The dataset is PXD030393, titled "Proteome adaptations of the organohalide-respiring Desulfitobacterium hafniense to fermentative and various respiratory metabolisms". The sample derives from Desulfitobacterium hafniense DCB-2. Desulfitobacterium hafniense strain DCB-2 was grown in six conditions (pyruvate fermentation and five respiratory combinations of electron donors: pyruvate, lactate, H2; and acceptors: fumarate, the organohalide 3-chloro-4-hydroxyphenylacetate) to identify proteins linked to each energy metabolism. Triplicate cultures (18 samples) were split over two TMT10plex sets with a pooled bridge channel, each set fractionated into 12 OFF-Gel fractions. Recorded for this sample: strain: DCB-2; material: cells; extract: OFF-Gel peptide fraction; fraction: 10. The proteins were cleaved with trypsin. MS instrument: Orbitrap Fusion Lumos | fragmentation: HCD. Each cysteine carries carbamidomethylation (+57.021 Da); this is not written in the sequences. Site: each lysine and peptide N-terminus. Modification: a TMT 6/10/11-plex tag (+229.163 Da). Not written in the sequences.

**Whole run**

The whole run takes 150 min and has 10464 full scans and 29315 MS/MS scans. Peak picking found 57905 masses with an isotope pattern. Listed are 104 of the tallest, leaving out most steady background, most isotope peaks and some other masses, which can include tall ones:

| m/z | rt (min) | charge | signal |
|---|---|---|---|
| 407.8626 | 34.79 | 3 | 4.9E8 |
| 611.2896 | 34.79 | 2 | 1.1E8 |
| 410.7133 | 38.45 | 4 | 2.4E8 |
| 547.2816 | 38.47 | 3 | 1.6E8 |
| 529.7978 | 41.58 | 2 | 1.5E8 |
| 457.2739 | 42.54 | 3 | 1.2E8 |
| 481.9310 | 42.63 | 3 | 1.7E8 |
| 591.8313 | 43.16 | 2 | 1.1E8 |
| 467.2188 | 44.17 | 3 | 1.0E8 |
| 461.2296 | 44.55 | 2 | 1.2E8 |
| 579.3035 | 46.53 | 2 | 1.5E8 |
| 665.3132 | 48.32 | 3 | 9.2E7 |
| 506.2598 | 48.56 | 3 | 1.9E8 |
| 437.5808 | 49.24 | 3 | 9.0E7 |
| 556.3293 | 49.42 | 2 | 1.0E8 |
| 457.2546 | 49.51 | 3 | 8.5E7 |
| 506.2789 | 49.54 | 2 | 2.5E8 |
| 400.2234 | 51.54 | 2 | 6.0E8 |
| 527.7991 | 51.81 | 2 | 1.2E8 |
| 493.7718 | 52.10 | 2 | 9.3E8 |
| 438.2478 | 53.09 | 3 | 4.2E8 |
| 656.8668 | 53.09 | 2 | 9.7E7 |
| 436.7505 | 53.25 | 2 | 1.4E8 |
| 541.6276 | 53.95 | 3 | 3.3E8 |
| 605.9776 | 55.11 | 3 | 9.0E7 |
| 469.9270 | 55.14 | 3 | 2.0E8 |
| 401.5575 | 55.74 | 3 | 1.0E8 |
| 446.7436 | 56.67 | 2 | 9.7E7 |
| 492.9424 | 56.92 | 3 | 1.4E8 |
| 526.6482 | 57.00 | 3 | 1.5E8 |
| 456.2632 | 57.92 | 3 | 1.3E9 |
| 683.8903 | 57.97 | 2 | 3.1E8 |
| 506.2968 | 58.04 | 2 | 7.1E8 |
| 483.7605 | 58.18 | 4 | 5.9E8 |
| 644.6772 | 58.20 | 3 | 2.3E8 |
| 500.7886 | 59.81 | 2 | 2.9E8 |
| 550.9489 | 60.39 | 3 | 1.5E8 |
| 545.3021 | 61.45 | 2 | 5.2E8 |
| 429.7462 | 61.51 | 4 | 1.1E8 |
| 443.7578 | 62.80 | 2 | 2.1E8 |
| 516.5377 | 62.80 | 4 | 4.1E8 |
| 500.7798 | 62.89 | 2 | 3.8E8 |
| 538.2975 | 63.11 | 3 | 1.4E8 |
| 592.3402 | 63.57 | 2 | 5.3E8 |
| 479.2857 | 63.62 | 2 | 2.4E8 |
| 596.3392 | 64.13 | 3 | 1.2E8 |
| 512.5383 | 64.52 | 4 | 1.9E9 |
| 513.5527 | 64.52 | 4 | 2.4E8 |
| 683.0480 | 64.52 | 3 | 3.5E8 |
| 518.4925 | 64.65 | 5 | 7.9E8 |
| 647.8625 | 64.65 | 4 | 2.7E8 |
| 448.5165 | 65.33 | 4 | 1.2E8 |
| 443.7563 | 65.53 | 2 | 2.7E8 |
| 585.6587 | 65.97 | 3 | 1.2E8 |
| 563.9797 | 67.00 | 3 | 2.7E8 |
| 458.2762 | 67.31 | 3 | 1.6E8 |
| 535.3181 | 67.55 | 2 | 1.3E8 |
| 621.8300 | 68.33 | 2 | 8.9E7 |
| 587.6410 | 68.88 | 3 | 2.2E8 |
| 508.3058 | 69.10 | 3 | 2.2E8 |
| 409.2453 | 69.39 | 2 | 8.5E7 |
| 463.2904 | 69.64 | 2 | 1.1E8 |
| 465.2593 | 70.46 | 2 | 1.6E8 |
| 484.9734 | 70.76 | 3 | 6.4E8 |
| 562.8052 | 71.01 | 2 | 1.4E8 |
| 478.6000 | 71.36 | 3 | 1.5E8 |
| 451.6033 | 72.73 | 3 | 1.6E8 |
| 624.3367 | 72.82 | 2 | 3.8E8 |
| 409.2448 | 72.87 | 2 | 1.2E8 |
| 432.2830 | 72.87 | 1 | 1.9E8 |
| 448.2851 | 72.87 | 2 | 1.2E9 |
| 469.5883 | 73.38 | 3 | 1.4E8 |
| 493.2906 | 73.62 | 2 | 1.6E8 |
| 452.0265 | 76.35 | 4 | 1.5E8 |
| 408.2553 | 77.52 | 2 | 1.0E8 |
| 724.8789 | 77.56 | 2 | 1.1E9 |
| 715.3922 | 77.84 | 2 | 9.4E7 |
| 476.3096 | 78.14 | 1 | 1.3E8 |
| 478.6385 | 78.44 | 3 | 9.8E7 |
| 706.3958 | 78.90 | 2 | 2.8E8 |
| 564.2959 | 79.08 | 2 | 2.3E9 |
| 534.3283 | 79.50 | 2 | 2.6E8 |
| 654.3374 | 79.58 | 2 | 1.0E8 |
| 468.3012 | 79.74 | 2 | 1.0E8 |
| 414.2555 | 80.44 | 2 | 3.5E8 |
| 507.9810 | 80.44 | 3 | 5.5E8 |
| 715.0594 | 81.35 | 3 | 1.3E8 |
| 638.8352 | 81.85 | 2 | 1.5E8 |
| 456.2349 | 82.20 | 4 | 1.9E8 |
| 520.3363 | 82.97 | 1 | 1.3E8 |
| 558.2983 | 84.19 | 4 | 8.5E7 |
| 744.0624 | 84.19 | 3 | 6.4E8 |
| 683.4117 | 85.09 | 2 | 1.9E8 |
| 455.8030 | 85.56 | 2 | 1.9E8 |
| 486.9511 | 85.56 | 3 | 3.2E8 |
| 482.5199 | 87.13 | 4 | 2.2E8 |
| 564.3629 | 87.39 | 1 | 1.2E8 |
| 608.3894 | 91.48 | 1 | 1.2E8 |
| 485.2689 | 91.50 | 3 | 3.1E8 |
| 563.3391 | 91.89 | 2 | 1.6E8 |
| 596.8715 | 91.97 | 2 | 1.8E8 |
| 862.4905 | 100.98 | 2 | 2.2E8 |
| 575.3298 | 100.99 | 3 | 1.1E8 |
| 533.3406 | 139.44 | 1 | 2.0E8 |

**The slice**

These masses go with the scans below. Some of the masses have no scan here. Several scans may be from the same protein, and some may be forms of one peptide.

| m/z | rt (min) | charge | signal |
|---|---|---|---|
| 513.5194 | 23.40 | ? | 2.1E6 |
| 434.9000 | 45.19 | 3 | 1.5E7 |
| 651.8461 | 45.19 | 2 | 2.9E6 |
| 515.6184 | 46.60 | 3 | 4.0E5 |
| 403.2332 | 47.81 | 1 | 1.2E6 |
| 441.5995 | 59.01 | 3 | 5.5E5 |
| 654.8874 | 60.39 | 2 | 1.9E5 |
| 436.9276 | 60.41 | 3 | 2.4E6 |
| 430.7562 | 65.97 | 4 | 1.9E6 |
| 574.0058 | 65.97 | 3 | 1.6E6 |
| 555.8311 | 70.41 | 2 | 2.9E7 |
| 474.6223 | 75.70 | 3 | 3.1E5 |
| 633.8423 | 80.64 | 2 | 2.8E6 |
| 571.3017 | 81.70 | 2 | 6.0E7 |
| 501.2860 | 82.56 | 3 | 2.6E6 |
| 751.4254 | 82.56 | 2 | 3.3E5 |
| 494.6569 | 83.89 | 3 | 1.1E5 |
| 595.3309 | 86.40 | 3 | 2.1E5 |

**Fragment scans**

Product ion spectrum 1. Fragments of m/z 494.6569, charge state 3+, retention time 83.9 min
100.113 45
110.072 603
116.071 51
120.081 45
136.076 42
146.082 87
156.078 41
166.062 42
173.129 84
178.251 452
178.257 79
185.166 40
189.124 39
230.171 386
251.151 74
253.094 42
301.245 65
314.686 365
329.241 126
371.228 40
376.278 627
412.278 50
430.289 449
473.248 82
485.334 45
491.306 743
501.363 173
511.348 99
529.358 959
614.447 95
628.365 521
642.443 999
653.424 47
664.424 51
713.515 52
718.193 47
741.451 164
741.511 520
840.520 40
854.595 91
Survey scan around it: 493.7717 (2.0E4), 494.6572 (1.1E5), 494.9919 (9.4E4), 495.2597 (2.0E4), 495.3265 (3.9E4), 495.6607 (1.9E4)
Marked peaks:
| m/z | ion |
|---|---|
| 376.278 | y1 |
| 491.306 | y2 |
| 628.365 | y3 |
| 314.686 | y3++ |
| 741.451 | y4 |
| 371.228 | y4++ |
| 840.520 | y5 |
| 329.241 | b1 |
| 430.289 | b2 |
| 529.358 | b3 |
| 642.443 | b4 |
| 741.511 | b5 |
| 854.595 | b6 |
| 412.278 | b2-H2O |
| 511.348 | b3-H2O |
| 301.245 | a1 |
| 501.363 | a3 |
| 614.447 | a4 |
| 713.515 | a5 |
| 251.151 | int. LH |
| 253.094 | int. HD |
| 110.072 | immonium H |
| 230.171 | intact tag |
Best candidate: VTVIVLHDK
Posterior probability: 99%
Runners-up: none found

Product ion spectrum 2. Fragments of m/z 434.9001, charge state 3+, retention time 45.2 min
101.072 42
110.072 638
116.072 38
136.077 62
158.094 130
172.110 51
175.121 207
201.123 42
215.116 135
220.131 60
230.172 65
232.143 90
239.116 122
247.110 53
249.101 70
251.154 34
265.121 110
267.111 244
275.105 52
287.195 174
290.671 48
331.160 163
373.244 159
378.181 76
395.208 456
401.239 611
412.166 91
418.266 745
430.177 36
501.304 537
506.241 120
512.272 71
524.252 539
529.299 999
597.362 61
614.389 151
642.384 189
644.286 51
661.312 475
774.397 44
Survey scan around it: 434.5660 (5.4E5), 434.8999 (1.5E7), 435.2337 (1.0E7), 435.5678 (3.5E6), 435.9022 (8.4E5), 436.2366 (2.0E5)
Marked peaks:
| m/z | ion |
|---|---|
| 175.121 | y1 |
| 232.143 | y2 |
| 395.208 | y3 |
| 524.252 | y4 |
| 661.312 | y5 |
| 331.160 | y5++ |
| 774.397 | y6 |
| 287.195 | b1 |
| 401.239 | b2 |
| 529.299 | b3 |
| 642.384 | b4 |
| 158.094 | y1-NH3 |
| 215.116 | y2-NH3 |
| 378.181 | y3-NH3 |
| 506.241 | y4-H2O |
| 644.286 | y5-NH3 |
| 512.272 | b3-NH3 |
| 373.244 | a2 |
| 501.304 | a3 |
| 614.389 | a4 |
| 239.116 | int. HE-CO |
| 249.101 | int. HE-H2O |
| 251.154 | int. IH |
| 267.111 | int. HE |
| 412.166 | int. HEY-H2O |
| 430.177 | int. HEY |
| 101.072 | immonium Q |
| 110.072 | immonium H |
| 136.077 | immonium Y |
| 230.172 | intact tag |
Best candidate: GNQIHEYGR
Posterior probability: 99%
Runners-up: none found

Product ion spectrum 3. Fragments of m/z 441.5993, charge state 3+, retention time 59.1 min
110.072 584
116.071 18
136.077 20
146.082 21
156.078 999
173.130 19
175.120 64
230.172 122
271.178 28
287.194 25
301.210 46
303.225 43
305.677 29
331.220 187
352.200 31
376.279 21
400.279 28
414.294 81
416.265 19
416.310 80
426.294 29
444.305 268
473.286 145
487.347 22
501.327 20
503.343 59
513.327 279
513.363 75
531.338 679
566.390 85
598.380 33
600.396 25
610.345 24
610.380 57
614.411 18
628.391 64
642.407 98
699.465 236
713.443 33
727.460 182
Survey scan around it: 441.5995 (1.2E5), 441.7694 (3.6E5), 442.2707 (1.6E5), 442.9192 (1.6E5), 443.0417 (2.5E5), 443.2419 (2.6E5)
Marked peaks:
| m/z | ion |
|---|---|
| 175.120 | y1 |
| 416.265 | y4 |
| 473.286 | y5 |
| 610.345 | y6 |
| 305.677 | y6++ |
| 301.210 | b1 |
| 414.294 | b2 |
| 513.363 | b3 |
| 642.407 | b4 |
| 713.443 | b5 |
| 271.178 | y2-NH3 |
| 614.411 | a4 |
| 110.072 | immonium H |
| 230.172 | intact tag |
Best candidate: AIVEAHGGAIR
Posterior probability: 99%
Runners-up: none found

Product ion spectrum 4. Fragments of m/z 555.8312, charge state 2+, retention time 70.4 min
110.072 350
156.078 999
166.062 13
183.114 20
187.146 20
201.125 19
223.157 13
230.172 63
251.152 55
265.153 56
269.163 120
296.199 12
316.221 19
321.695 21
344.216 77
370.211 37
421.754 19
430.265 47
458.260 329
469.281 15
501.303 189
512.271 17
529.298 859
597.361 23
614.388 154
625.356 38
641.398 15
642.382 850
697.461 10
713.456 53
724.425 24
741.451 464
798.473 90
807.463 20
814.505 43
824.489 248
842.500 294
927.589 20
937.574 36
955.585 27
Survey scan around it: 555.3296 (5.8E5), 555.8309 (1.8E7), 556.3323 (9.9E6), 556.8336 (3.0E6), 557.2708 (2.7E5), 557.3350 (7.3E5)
Marked peaks:
| m/z | ion |
|---|---|
| 156.078 | y1 |
| 269.163 | y2 |
| 370.211 | y3 |
| 469.281 | y4 |
| 344.216 | b1 |
| 458.260 | b2 |
| 529.298 | b3 |
| 642.382 | b4 |
| 741.451 | b5 |
| 842.500 | b6 |
| 955.585 | b7 |
| 251.152 | y2-H2O |
| 512.271 | b3-NH3 |
| 625.356 | b4-NH3 |
| 724.425 | b5-NH3 |
| 824.489 | b6-H2O |
| 937.574 | b7-H2O |
| 316.221 | a1 |
| 430.265 | a2 |
| 501.303 | a3 |
| 614.388 | a4 |
| 713.456 | a5 |
| 814.505 | a6 |
| 927.589 | a7 |
| 183.114 | int. VT-H2O |
| 201.125 | int. VT |
| 110.072 | immonium H |
| 230.172 | intact tag |
Best candidate: NNAIVTLH
Posterior probability: 99%
Runners-up: none found

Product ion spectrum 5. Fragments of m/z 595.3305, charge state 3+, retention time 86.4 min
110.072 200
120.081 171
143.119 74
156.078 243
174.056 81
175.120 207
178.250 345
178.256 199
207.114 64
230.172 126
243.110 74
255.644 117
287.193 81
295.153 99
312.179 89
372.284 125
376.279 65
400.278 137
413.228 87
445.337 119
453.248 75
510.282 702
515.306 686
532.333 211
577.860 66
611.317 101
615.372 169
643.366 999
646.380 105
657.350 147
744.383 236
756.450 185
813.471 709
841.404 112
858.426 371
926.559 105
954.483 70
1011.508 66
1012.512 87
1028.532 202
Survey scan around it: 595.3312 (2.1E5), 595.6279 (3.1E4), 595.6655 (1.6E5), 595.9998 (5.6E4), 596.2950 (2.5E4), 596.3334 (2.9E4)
Marked peaks:
| m/z | ion |
|---|---|
| 175.120 | y1 |
| 312.179 | y2 |
| 413.228 | y3 |
| 510.282 | y4 |
| 255.644 | y4++ |
| 657.350 | y5 |
| 744.383 | y6 |
| 858.426 | y7 |
| 1028.532 | y9 |
| 287.193 | b1 |
| 400.278 | b2 |
| 515.306 | b3 |
| 643.366 | b4 |
| 756.450 | b5 |
| 813.471 | b6 |
| 926.559 | b7 |
| 295.153 | y2-NH3 |
| 841.404 | y7-NH3 |
| 954.483 | y8-NH3 |
| 1011.508 | y9-NH3 |
| 372.284 | a2 |
| 615.372 | a4 |
| 110.072 | immonium H |
| 120.081 | immonium F |
| 230.172 | intact tag |
Best candidate: GIDQLGLNSFPTHR
Posterior probability: 99%
Runners-up: none found

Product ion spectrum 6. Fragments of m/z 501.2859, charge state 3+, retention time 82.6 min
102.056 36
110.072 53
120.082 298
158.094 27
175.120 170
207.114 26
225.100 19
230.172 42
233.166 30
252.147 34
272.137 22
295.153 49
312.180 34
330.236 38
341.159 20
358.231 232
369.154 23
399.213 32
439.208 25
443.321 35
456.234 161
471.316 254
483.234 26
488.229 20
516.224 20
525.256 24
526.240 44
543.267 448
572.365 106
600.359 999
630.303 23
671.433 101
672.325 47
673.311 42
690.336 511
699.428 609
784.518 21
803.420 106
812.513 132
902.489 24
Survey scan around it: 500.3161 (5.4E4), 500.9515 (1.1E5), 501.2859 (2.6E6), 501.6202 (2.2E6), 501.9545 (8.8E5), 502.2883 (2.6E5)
Marked peaks:
| m/z | ion |
|---|---|
| 175.120 | y1 |
| 312.180 | y2 |
| 399.213 | y3 |
| 456.234 | y4 |
| 543.267 | y5 |
| 272.137 | y5++ |
| 690.336 | y6 |
| 803.420 | y7 |
| 902.489 | y8 |
| 358.231 | b1 |
| 471.316 | b2 |
| 600.359 | b3 |
| 699.428 | b4 |
| 812.513 | b5 |
| 158.094 | y1-NH3 |
| 295.153 | y2-NH3 |
| 439.208 | y4-NH3 |
| 525.256 | y5-H2O |
| 526.240 | y5-NH3 |
| 672.325 | y6-H2O |
| 673.311 | y6-NH3 |
| 330.236 | a1 |
| 443.321 | a2 |
| 572.365 | a3 |
| 671.433 | a4 |
| 784.518 | a5 |
| 225.100 | int. SH |
| 369.154 | int. SGSH |
| 102.056 | immonium E |
| 110.072 | immonium H |
| 120.082 | immonium F |
| 230.172 | intact tag |
Best candidate: QLEVIFSGSHR
Posterior probability: 99%
Runners-up: none found

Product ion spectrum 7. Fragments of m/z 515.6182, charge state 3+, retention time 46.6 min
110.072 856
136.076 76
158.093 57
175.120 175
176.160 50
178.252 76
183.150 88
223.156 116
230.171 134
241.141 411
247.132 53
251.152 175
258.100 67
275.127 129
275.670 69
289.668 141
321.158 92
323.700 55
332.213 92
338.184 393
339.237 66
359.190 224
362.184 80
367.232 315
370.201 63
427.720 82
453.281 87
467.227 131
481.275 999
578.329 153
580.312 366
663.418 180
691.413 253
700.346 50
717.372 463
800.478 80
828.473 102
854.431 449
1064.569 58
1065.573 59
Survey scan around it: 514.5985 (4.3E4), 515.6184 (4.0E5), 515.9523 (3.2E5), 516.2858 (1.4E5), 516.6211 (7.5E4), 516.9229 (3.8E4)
Marked peaks:
| m/z | ion |
|---|---|
| 175.120 | y1 |
| 338.184 | y2 |
| 467.227 | y3 |
| 580.312 | y4 |
| 717.372 | y5 |
| 359.190 | y5++ |
| 854.431 | y6 |
| 427.720 | y6++ |
| 1064.569 | y8 |
| 367.232 | b1 |
| 481.275 | b2 |
| 241.141 | b2++ |
| 578.329 | b3 |
| 289.668 | b3++ |
| 691.413 | b4 |
| 828.473 | b5 |
| 158.093 | y1-NH3 |
| 321.158 | y2-NH3 |
| 700.346 | y5-NH3 |
| 339.237 | a1 |
| 453.281 | a2 |
| 663.418 | a4 |
| 800.478 | a5 |
| 223.156 | int. IH-CO |
| 247.132 | int. HH-CO |
| 251.152 | int. IH |
| 275.127 | int. HH |
| 110.072 | immonium H |
| 136.076 | immonium Y |
| 230.171 | intact tag |
| 1065.573 | y8 M+1 |
Best candidate: HNPIHHLEYR
Posterior probability: 99%
Runners-up: none found

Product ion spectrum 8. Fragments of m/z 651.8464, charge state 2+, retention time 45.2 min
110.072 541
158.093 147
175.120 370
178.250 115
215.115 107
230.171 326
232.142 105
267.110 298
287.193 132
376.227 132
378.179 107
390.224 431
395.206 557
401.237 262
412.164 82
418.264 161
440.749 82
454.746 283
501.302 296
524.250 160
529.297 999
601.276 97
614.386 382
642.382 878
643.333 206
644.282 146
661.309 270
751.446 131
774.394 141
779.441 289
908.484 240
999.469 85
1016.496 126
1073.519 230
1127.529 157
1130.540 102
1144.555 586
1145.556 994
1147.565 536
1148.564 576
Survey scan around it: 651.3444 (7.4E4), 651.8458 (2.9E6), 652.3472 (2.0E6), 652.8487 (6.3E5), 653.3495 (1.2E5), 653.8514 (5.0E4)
Same neutral mass as scan 2, in a different charge state and at about the same time. Shared peaks include that scan's b3, b4, y1, y2, y3, y4, y5 and y6.
Marked peaks:
| m/z | ion |
|---|---|
| 175.120 | y1 |
| 232.142 | y2 |
| 395.206 | y3 |
| 524.250 | y4 |
| 661.309 | y5 |
| 774.394 | y6 |
| 1016.496 | y8 |
| 287.193 | b1 |
| 401.237 | b2 |
| 529.297 | b3 |
| 642.382 | b4 |
| 779.441 | b5 |
| 390.224 | b5++ |
| 908.484 | b6 |
| 454.746 | b6++ |
| 158.093 | y1-NH3 |
| 215.115 | y2-NH3 |
| 378.179 | y3-NH3 |
| 644.282 | y5-NH3 |
| 999.469 | y8-NH3 |
| 501.302 | a3 |
| 614.386 | a4 |
| 751.446 | a5 |
| 643.333 | precursor-NH3++ |
| 267.110 | int. HE |
| 110.072 | immonium H |
| 230.171 | intact tag |
Best candidate: GNQIHEYGR
Posterior probability: 99%
Runners-up: none found

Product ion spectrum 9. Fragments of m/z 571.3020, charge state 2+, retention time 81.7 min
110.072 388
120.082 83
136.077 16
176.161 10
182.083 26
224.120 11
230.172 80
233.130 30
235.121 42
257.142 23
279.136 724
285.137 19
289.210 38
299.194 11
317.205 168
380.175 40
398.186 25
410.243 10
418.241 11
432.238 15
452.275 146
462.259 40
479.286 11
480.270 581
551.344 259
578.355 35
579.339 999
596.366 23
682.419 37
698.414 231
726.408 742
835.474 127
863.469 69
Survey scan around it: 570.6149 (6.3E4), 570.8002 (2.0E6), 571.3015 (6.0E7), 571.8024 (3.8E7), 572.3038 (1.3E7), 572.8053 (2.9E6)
Marked peaks:
| m/z | ion |
|---|---|
| 182.083 | y1 |
| 279.136 | y2 |
| 317.205 | b1 |
| 480.270 | b2 |
| 579.339 | b3 |
| 726.408 | b4 |
| 863.469 | b5 |
| 432.238 | b5++ |
| 398.186 | y3-H2O |
| 462.259 | b2-H2O |
| 289.210 | a1 |
| 452.275 | a2 |
| 551.344 | a3 |
| 698.414 | a4 |
| 835.474 | a5 |
| 235.121 | int. HP |
| 257.142 | int. FH-CO |
| 285.137 | int. FH |
| 110.072 | immonium H |
| 120.082 | immonium F |
| 136.077 | immonium Y |
| 230.172 | intact tag |
Best candidate: SYVFHPY
Posterior probability: 99%
Runners-up: none found

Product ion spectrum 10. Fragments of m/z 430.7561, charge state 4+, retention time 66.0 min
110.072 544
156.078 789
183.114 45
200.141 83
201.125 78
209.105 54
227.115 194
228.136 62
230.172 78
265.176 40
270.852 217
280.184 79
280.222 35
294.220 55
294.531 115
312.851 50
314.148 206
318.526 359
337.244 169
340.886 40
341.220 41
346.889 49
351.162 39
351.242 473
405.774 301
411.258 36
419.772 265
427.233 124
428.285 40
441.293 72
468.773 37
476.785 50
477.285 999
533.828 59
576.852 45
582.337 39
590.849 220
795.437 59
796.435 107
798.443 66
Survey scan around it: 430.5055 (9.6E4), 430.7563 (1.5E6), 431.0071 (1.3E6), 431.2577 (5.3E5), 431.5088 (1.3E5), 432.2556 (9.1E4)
Marked peaks:
| m/z | ion |
|---|---|
| 156.078 | y1 |
| 227.115 | y2 |
| 314.148 | y3 |
| 427.233 | y4 |
| 294.220 | b1++ |
| 351.242 | b2++ |
| 419.772 | b3++ |
| 280.184 | b3+++ |
| 477.285 | b4++ |
| 318.526 | b4+++ |
| 533.828 | b5++ |
| 590.849 | b6++ |
| 209.105 | y2-H2O |
| 411.258 | b3-NH3++ |
| 468.773 | b4-NH3++ |
| 582.337 | b6-NH3++ |
| 183.114 | int. LS-H2O |
| 200.141 | int. IN-CO |
| 201.125 | int. LS |
| 228.136 | int. IN |
| 341.220 | int. INL |
| 110.072 | immonium H |
| 230.172 | intact tag |
Best candidate: KNHDINLLSAH
Posterior probability: 99%
Runners-up: none found

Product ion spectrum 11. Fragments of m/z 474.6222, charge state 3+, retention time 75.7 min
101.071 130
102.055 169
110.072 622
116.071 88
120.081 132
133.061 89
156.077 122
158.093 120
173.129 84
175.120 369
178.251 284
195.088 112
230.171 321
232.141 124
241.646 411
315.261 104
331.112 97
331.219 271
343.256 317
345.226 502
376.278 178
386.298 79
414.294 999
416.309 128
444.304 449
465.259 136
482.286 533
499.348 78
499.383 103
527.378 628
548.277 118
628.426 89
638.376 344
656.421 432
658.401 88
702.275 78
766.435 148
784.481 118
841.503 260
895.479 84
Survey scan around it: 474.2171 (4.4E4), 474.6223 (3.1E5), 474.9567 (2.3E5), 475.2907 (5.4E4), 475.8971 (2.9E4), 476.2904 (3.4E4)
Marked peaks:
| m/z | ion |
|---|---|
| 175.120 | y1 |
| 345.226 | y3 |
| 482.286 | y4 |
| 241.646 | y4++ |
| 638.376 | y6 |
| 766.435 | y7 |
| 895.479 | y8 |
| 343.256 | b1 |
| 414.294 | b2 |
| 527.378 | b3 |
| 656.421 | b4 |
| 784.481 | b5 |
| 841.503 | b6 |
| 158.093 | y1-NH3 |
| 465.259 | y4-NH3 |
| 315.261 | a1 |
| 386.298 | a2 |
| 499.383 | a3 |
| 628.426 | a4 |
| 195.088 | int. HG |
| 101.071 | immonium Q |
| 102.055 | immonium E |
| 110.072 | immonium H |
| 230.171 | intact tag |
Best candidate: LAIEQGVHGLR
Posterior probability: 99%
Runners-up: none found

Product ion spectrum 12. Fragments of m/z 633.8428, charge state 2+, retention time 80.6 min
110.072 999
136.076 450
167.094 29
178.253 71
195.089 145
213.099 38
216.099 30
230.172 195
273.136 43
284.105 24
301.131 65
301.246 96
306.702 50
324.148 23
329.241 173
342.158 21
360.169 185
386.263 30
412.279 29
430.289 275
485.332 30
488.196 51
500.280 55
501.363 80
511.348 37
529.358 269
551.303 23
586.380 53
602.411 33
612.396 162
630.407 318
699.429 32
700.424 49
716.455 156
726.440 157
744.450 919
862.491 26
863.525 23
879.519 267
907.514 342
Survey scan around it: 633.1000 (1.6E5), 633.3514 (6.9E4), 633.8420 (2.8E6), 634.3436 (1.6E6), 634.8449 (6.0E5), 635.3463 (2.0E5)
Marked peaks:
| m/z | ion |
|---|---|
| 360.169 | y3 |
| 329.241 | b1 |
| 430.289 | b2 |
| 529.358 | b3 |
| 630.407 | b4 |
| 744.450 | b5 |
| 907.514 | b6 |
| 551.303 | b8++ |
| 342.158 | y3-H2O |
| 412.279 | b2-H2O |
| 511.348 | b3-H2O |
| 612.396 | b4-H2O |
| 726.440 | b5-H2O |
| 301.246 | a1 |
| 501.363 | a3 |
| 602.411 | a4 |
| 716.455 | a5 |
| 879.519 | a6 |
| 167.094 | int. HG-CO |
| 195.089 | int. HG |
| 216.099 | int. TN |
| 273.136 | int. YH-CO |
| 301.131 | int. YH |
| 110.072 | immonium H |
| 136.076 | immonium Y |
| 230.172 | intact tag |
Best candidate: VTVTNYHGF
Posterior probability: 99%
Runners-up: none found

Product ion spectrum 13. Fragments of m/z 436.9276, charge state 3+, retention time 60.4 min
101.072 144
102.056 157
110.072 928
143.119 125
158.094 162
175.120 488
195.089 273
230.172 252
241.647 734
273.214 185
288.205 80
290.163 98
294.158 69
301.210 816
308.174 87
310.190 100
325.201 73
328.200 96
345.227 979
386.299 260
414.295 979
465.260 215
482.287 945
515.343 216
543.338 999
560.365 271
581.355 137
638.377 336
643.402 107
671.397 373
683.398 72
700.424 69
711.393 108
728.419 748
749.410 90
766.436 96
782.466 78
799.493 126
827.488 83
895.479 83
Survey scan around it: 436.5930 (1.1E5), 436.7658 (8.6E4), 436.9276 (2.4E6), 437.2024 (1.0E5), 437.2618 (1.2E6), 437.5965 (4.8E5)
Against scan 11, this peptide measures about 113.08 Da lighter. Shared peaks include that scan's y1, y3, y4, y4++, y6, y7 and y8. Shifted by that mass: that scan's b2 to 301.210 (b1 here), b3 to 414.295 (b2 here), b4 to 543.338 (b3 here), b5 to 671.397 (b4 here), b6 to 728.419 (b5 here).
Marked peaks:
| m/z | ion |
|---|---|
| 175.120 | y1 |
| 288.205 | y2 |
| 345.227 | y3 |
| 482.287 | y4 |
| 241.647 | y4++ |
| 581.355 | y5 |
| 638.377 | y6 |
| 766.436 | y7 |
| 895.479 | y8 |
| 301.210 | b1 |
| 414.295 | b2 |
| 543.338 | b3 |
| 671.397 | b4 |
| 728.419 | b5 |
| 827.488 | b6 |
| 158.094 | y1-NH3 |
| 328.200 | y3-NH3 |
| 465.260 | y4-NH3 |
| 749.410 | y7-NH3 |
| 711.393 | b5-NH3 |
| 273.214 | a1 |
| 386.299 | a2 |
| 515.343 | a3 |
| 643.402 | a4 |
| 700.424 | a5 |
| 799.493 | a6 |
| 195.089 | int. HG |
| 294.158 | int. GVH |
| 308.174 | int. HGL |
| 101.072 | immonium Q |
| 102.056 | immonium E |
| 110.072 | immonium H |
| 230.172 | intact tag |
Best candidate: AIEQGVHGLR
Posterior probability: 99%
Runners-up: none found

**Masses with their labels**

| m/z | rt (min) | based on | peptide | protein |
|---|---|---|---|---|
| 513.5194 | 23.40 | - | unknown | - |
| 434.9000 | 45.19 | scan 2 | GNQIHEYGR | Metal dependent phosphohydrolase (B8G2K4) |
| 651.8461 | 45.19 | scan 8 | GNQIHEYGR | Metal dependent phosphohydrolase (B8G2K4) |
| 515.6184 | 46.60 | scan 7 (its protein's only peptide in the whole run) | HNPIHHLEYR | RelA/SpoT domain protein (B8FTF3) (rests on one peptide) |
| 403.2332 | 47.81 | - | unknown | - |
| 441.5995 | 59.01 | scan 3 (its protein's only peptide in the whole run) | AIVEAHGGAIR | histidine kinase (B8FPB1) (rests on one peptide) |
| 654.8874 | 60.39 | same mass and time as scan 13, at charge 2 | AIEQGVHGLR | ispG |
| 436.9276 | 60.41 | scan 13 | AIEQGVHGLR | ispG |
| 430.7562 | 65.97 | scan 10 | KNHDINLLSAH | Metal dependent phosphohydrolase (B8G2K4) |
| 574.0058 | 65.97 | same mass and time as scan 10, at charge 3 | KNHDINLLSAH | Metal dependent phosphohydrolase (B8G2K4) |
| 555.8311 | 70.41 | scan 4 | NNAIVTLH | prfB |
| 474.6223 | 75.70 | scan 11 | LAIEQGVHGLR | ispG |
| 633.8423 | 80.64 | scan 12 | VTVTNYHGF | DNA 3'-5' helicase (B8FV60) |
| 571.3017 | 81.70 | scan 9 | SYVFHPY | prfB |
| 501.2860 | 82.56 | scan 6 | QLEVIFSGSHR | DNA 3'-5' helicase (B8FV60) |
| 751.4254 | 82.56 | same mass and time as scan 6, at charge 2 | QLEVIFSGSHR | DNA 3'-5' helicase (B8FV60) |
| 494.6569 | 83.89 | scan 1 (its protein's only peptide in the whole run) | VTVIVLHDK | FAD-dependent pyridine nucleotide-disulphide oxidoreductase (B8FX37) (rests on one peptide) |
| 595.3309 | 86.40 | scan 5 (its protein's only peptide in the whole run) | GIDQLGLNSFPTHR | Molybdopterin oxidoreductase (B8FQP1) (rests on one peptide) |

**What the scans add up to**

- Scans 2, 8 and 10: 2 peptides of Metal dependent phosphohydrolase (Dhaf_3336, B8G2K4). These scans cover residues 203-213 and 233-241 of its 356 residues.
- Scans 4 and 9: 2 peptides of Peptide chain release factor 2 (prfB, B8FYY9). These scans cover residues 124-131 and 324-330 of its 368 residues.
- Scans 6 and 12: 2 peptides of DNA 3'-5' helicase (Dhaf_0641, B8FV60). These scans cover residues 23-33 and 105-113 of its 602 residues.
- Scans 11 and 13: 2 peptides of 4-hydroxy-3-methylbut-2-en-1-yl diphosphate synthase (flavodoxin) (ispG, B8FR29). These scans cover residues 90-100 of its 364 residues.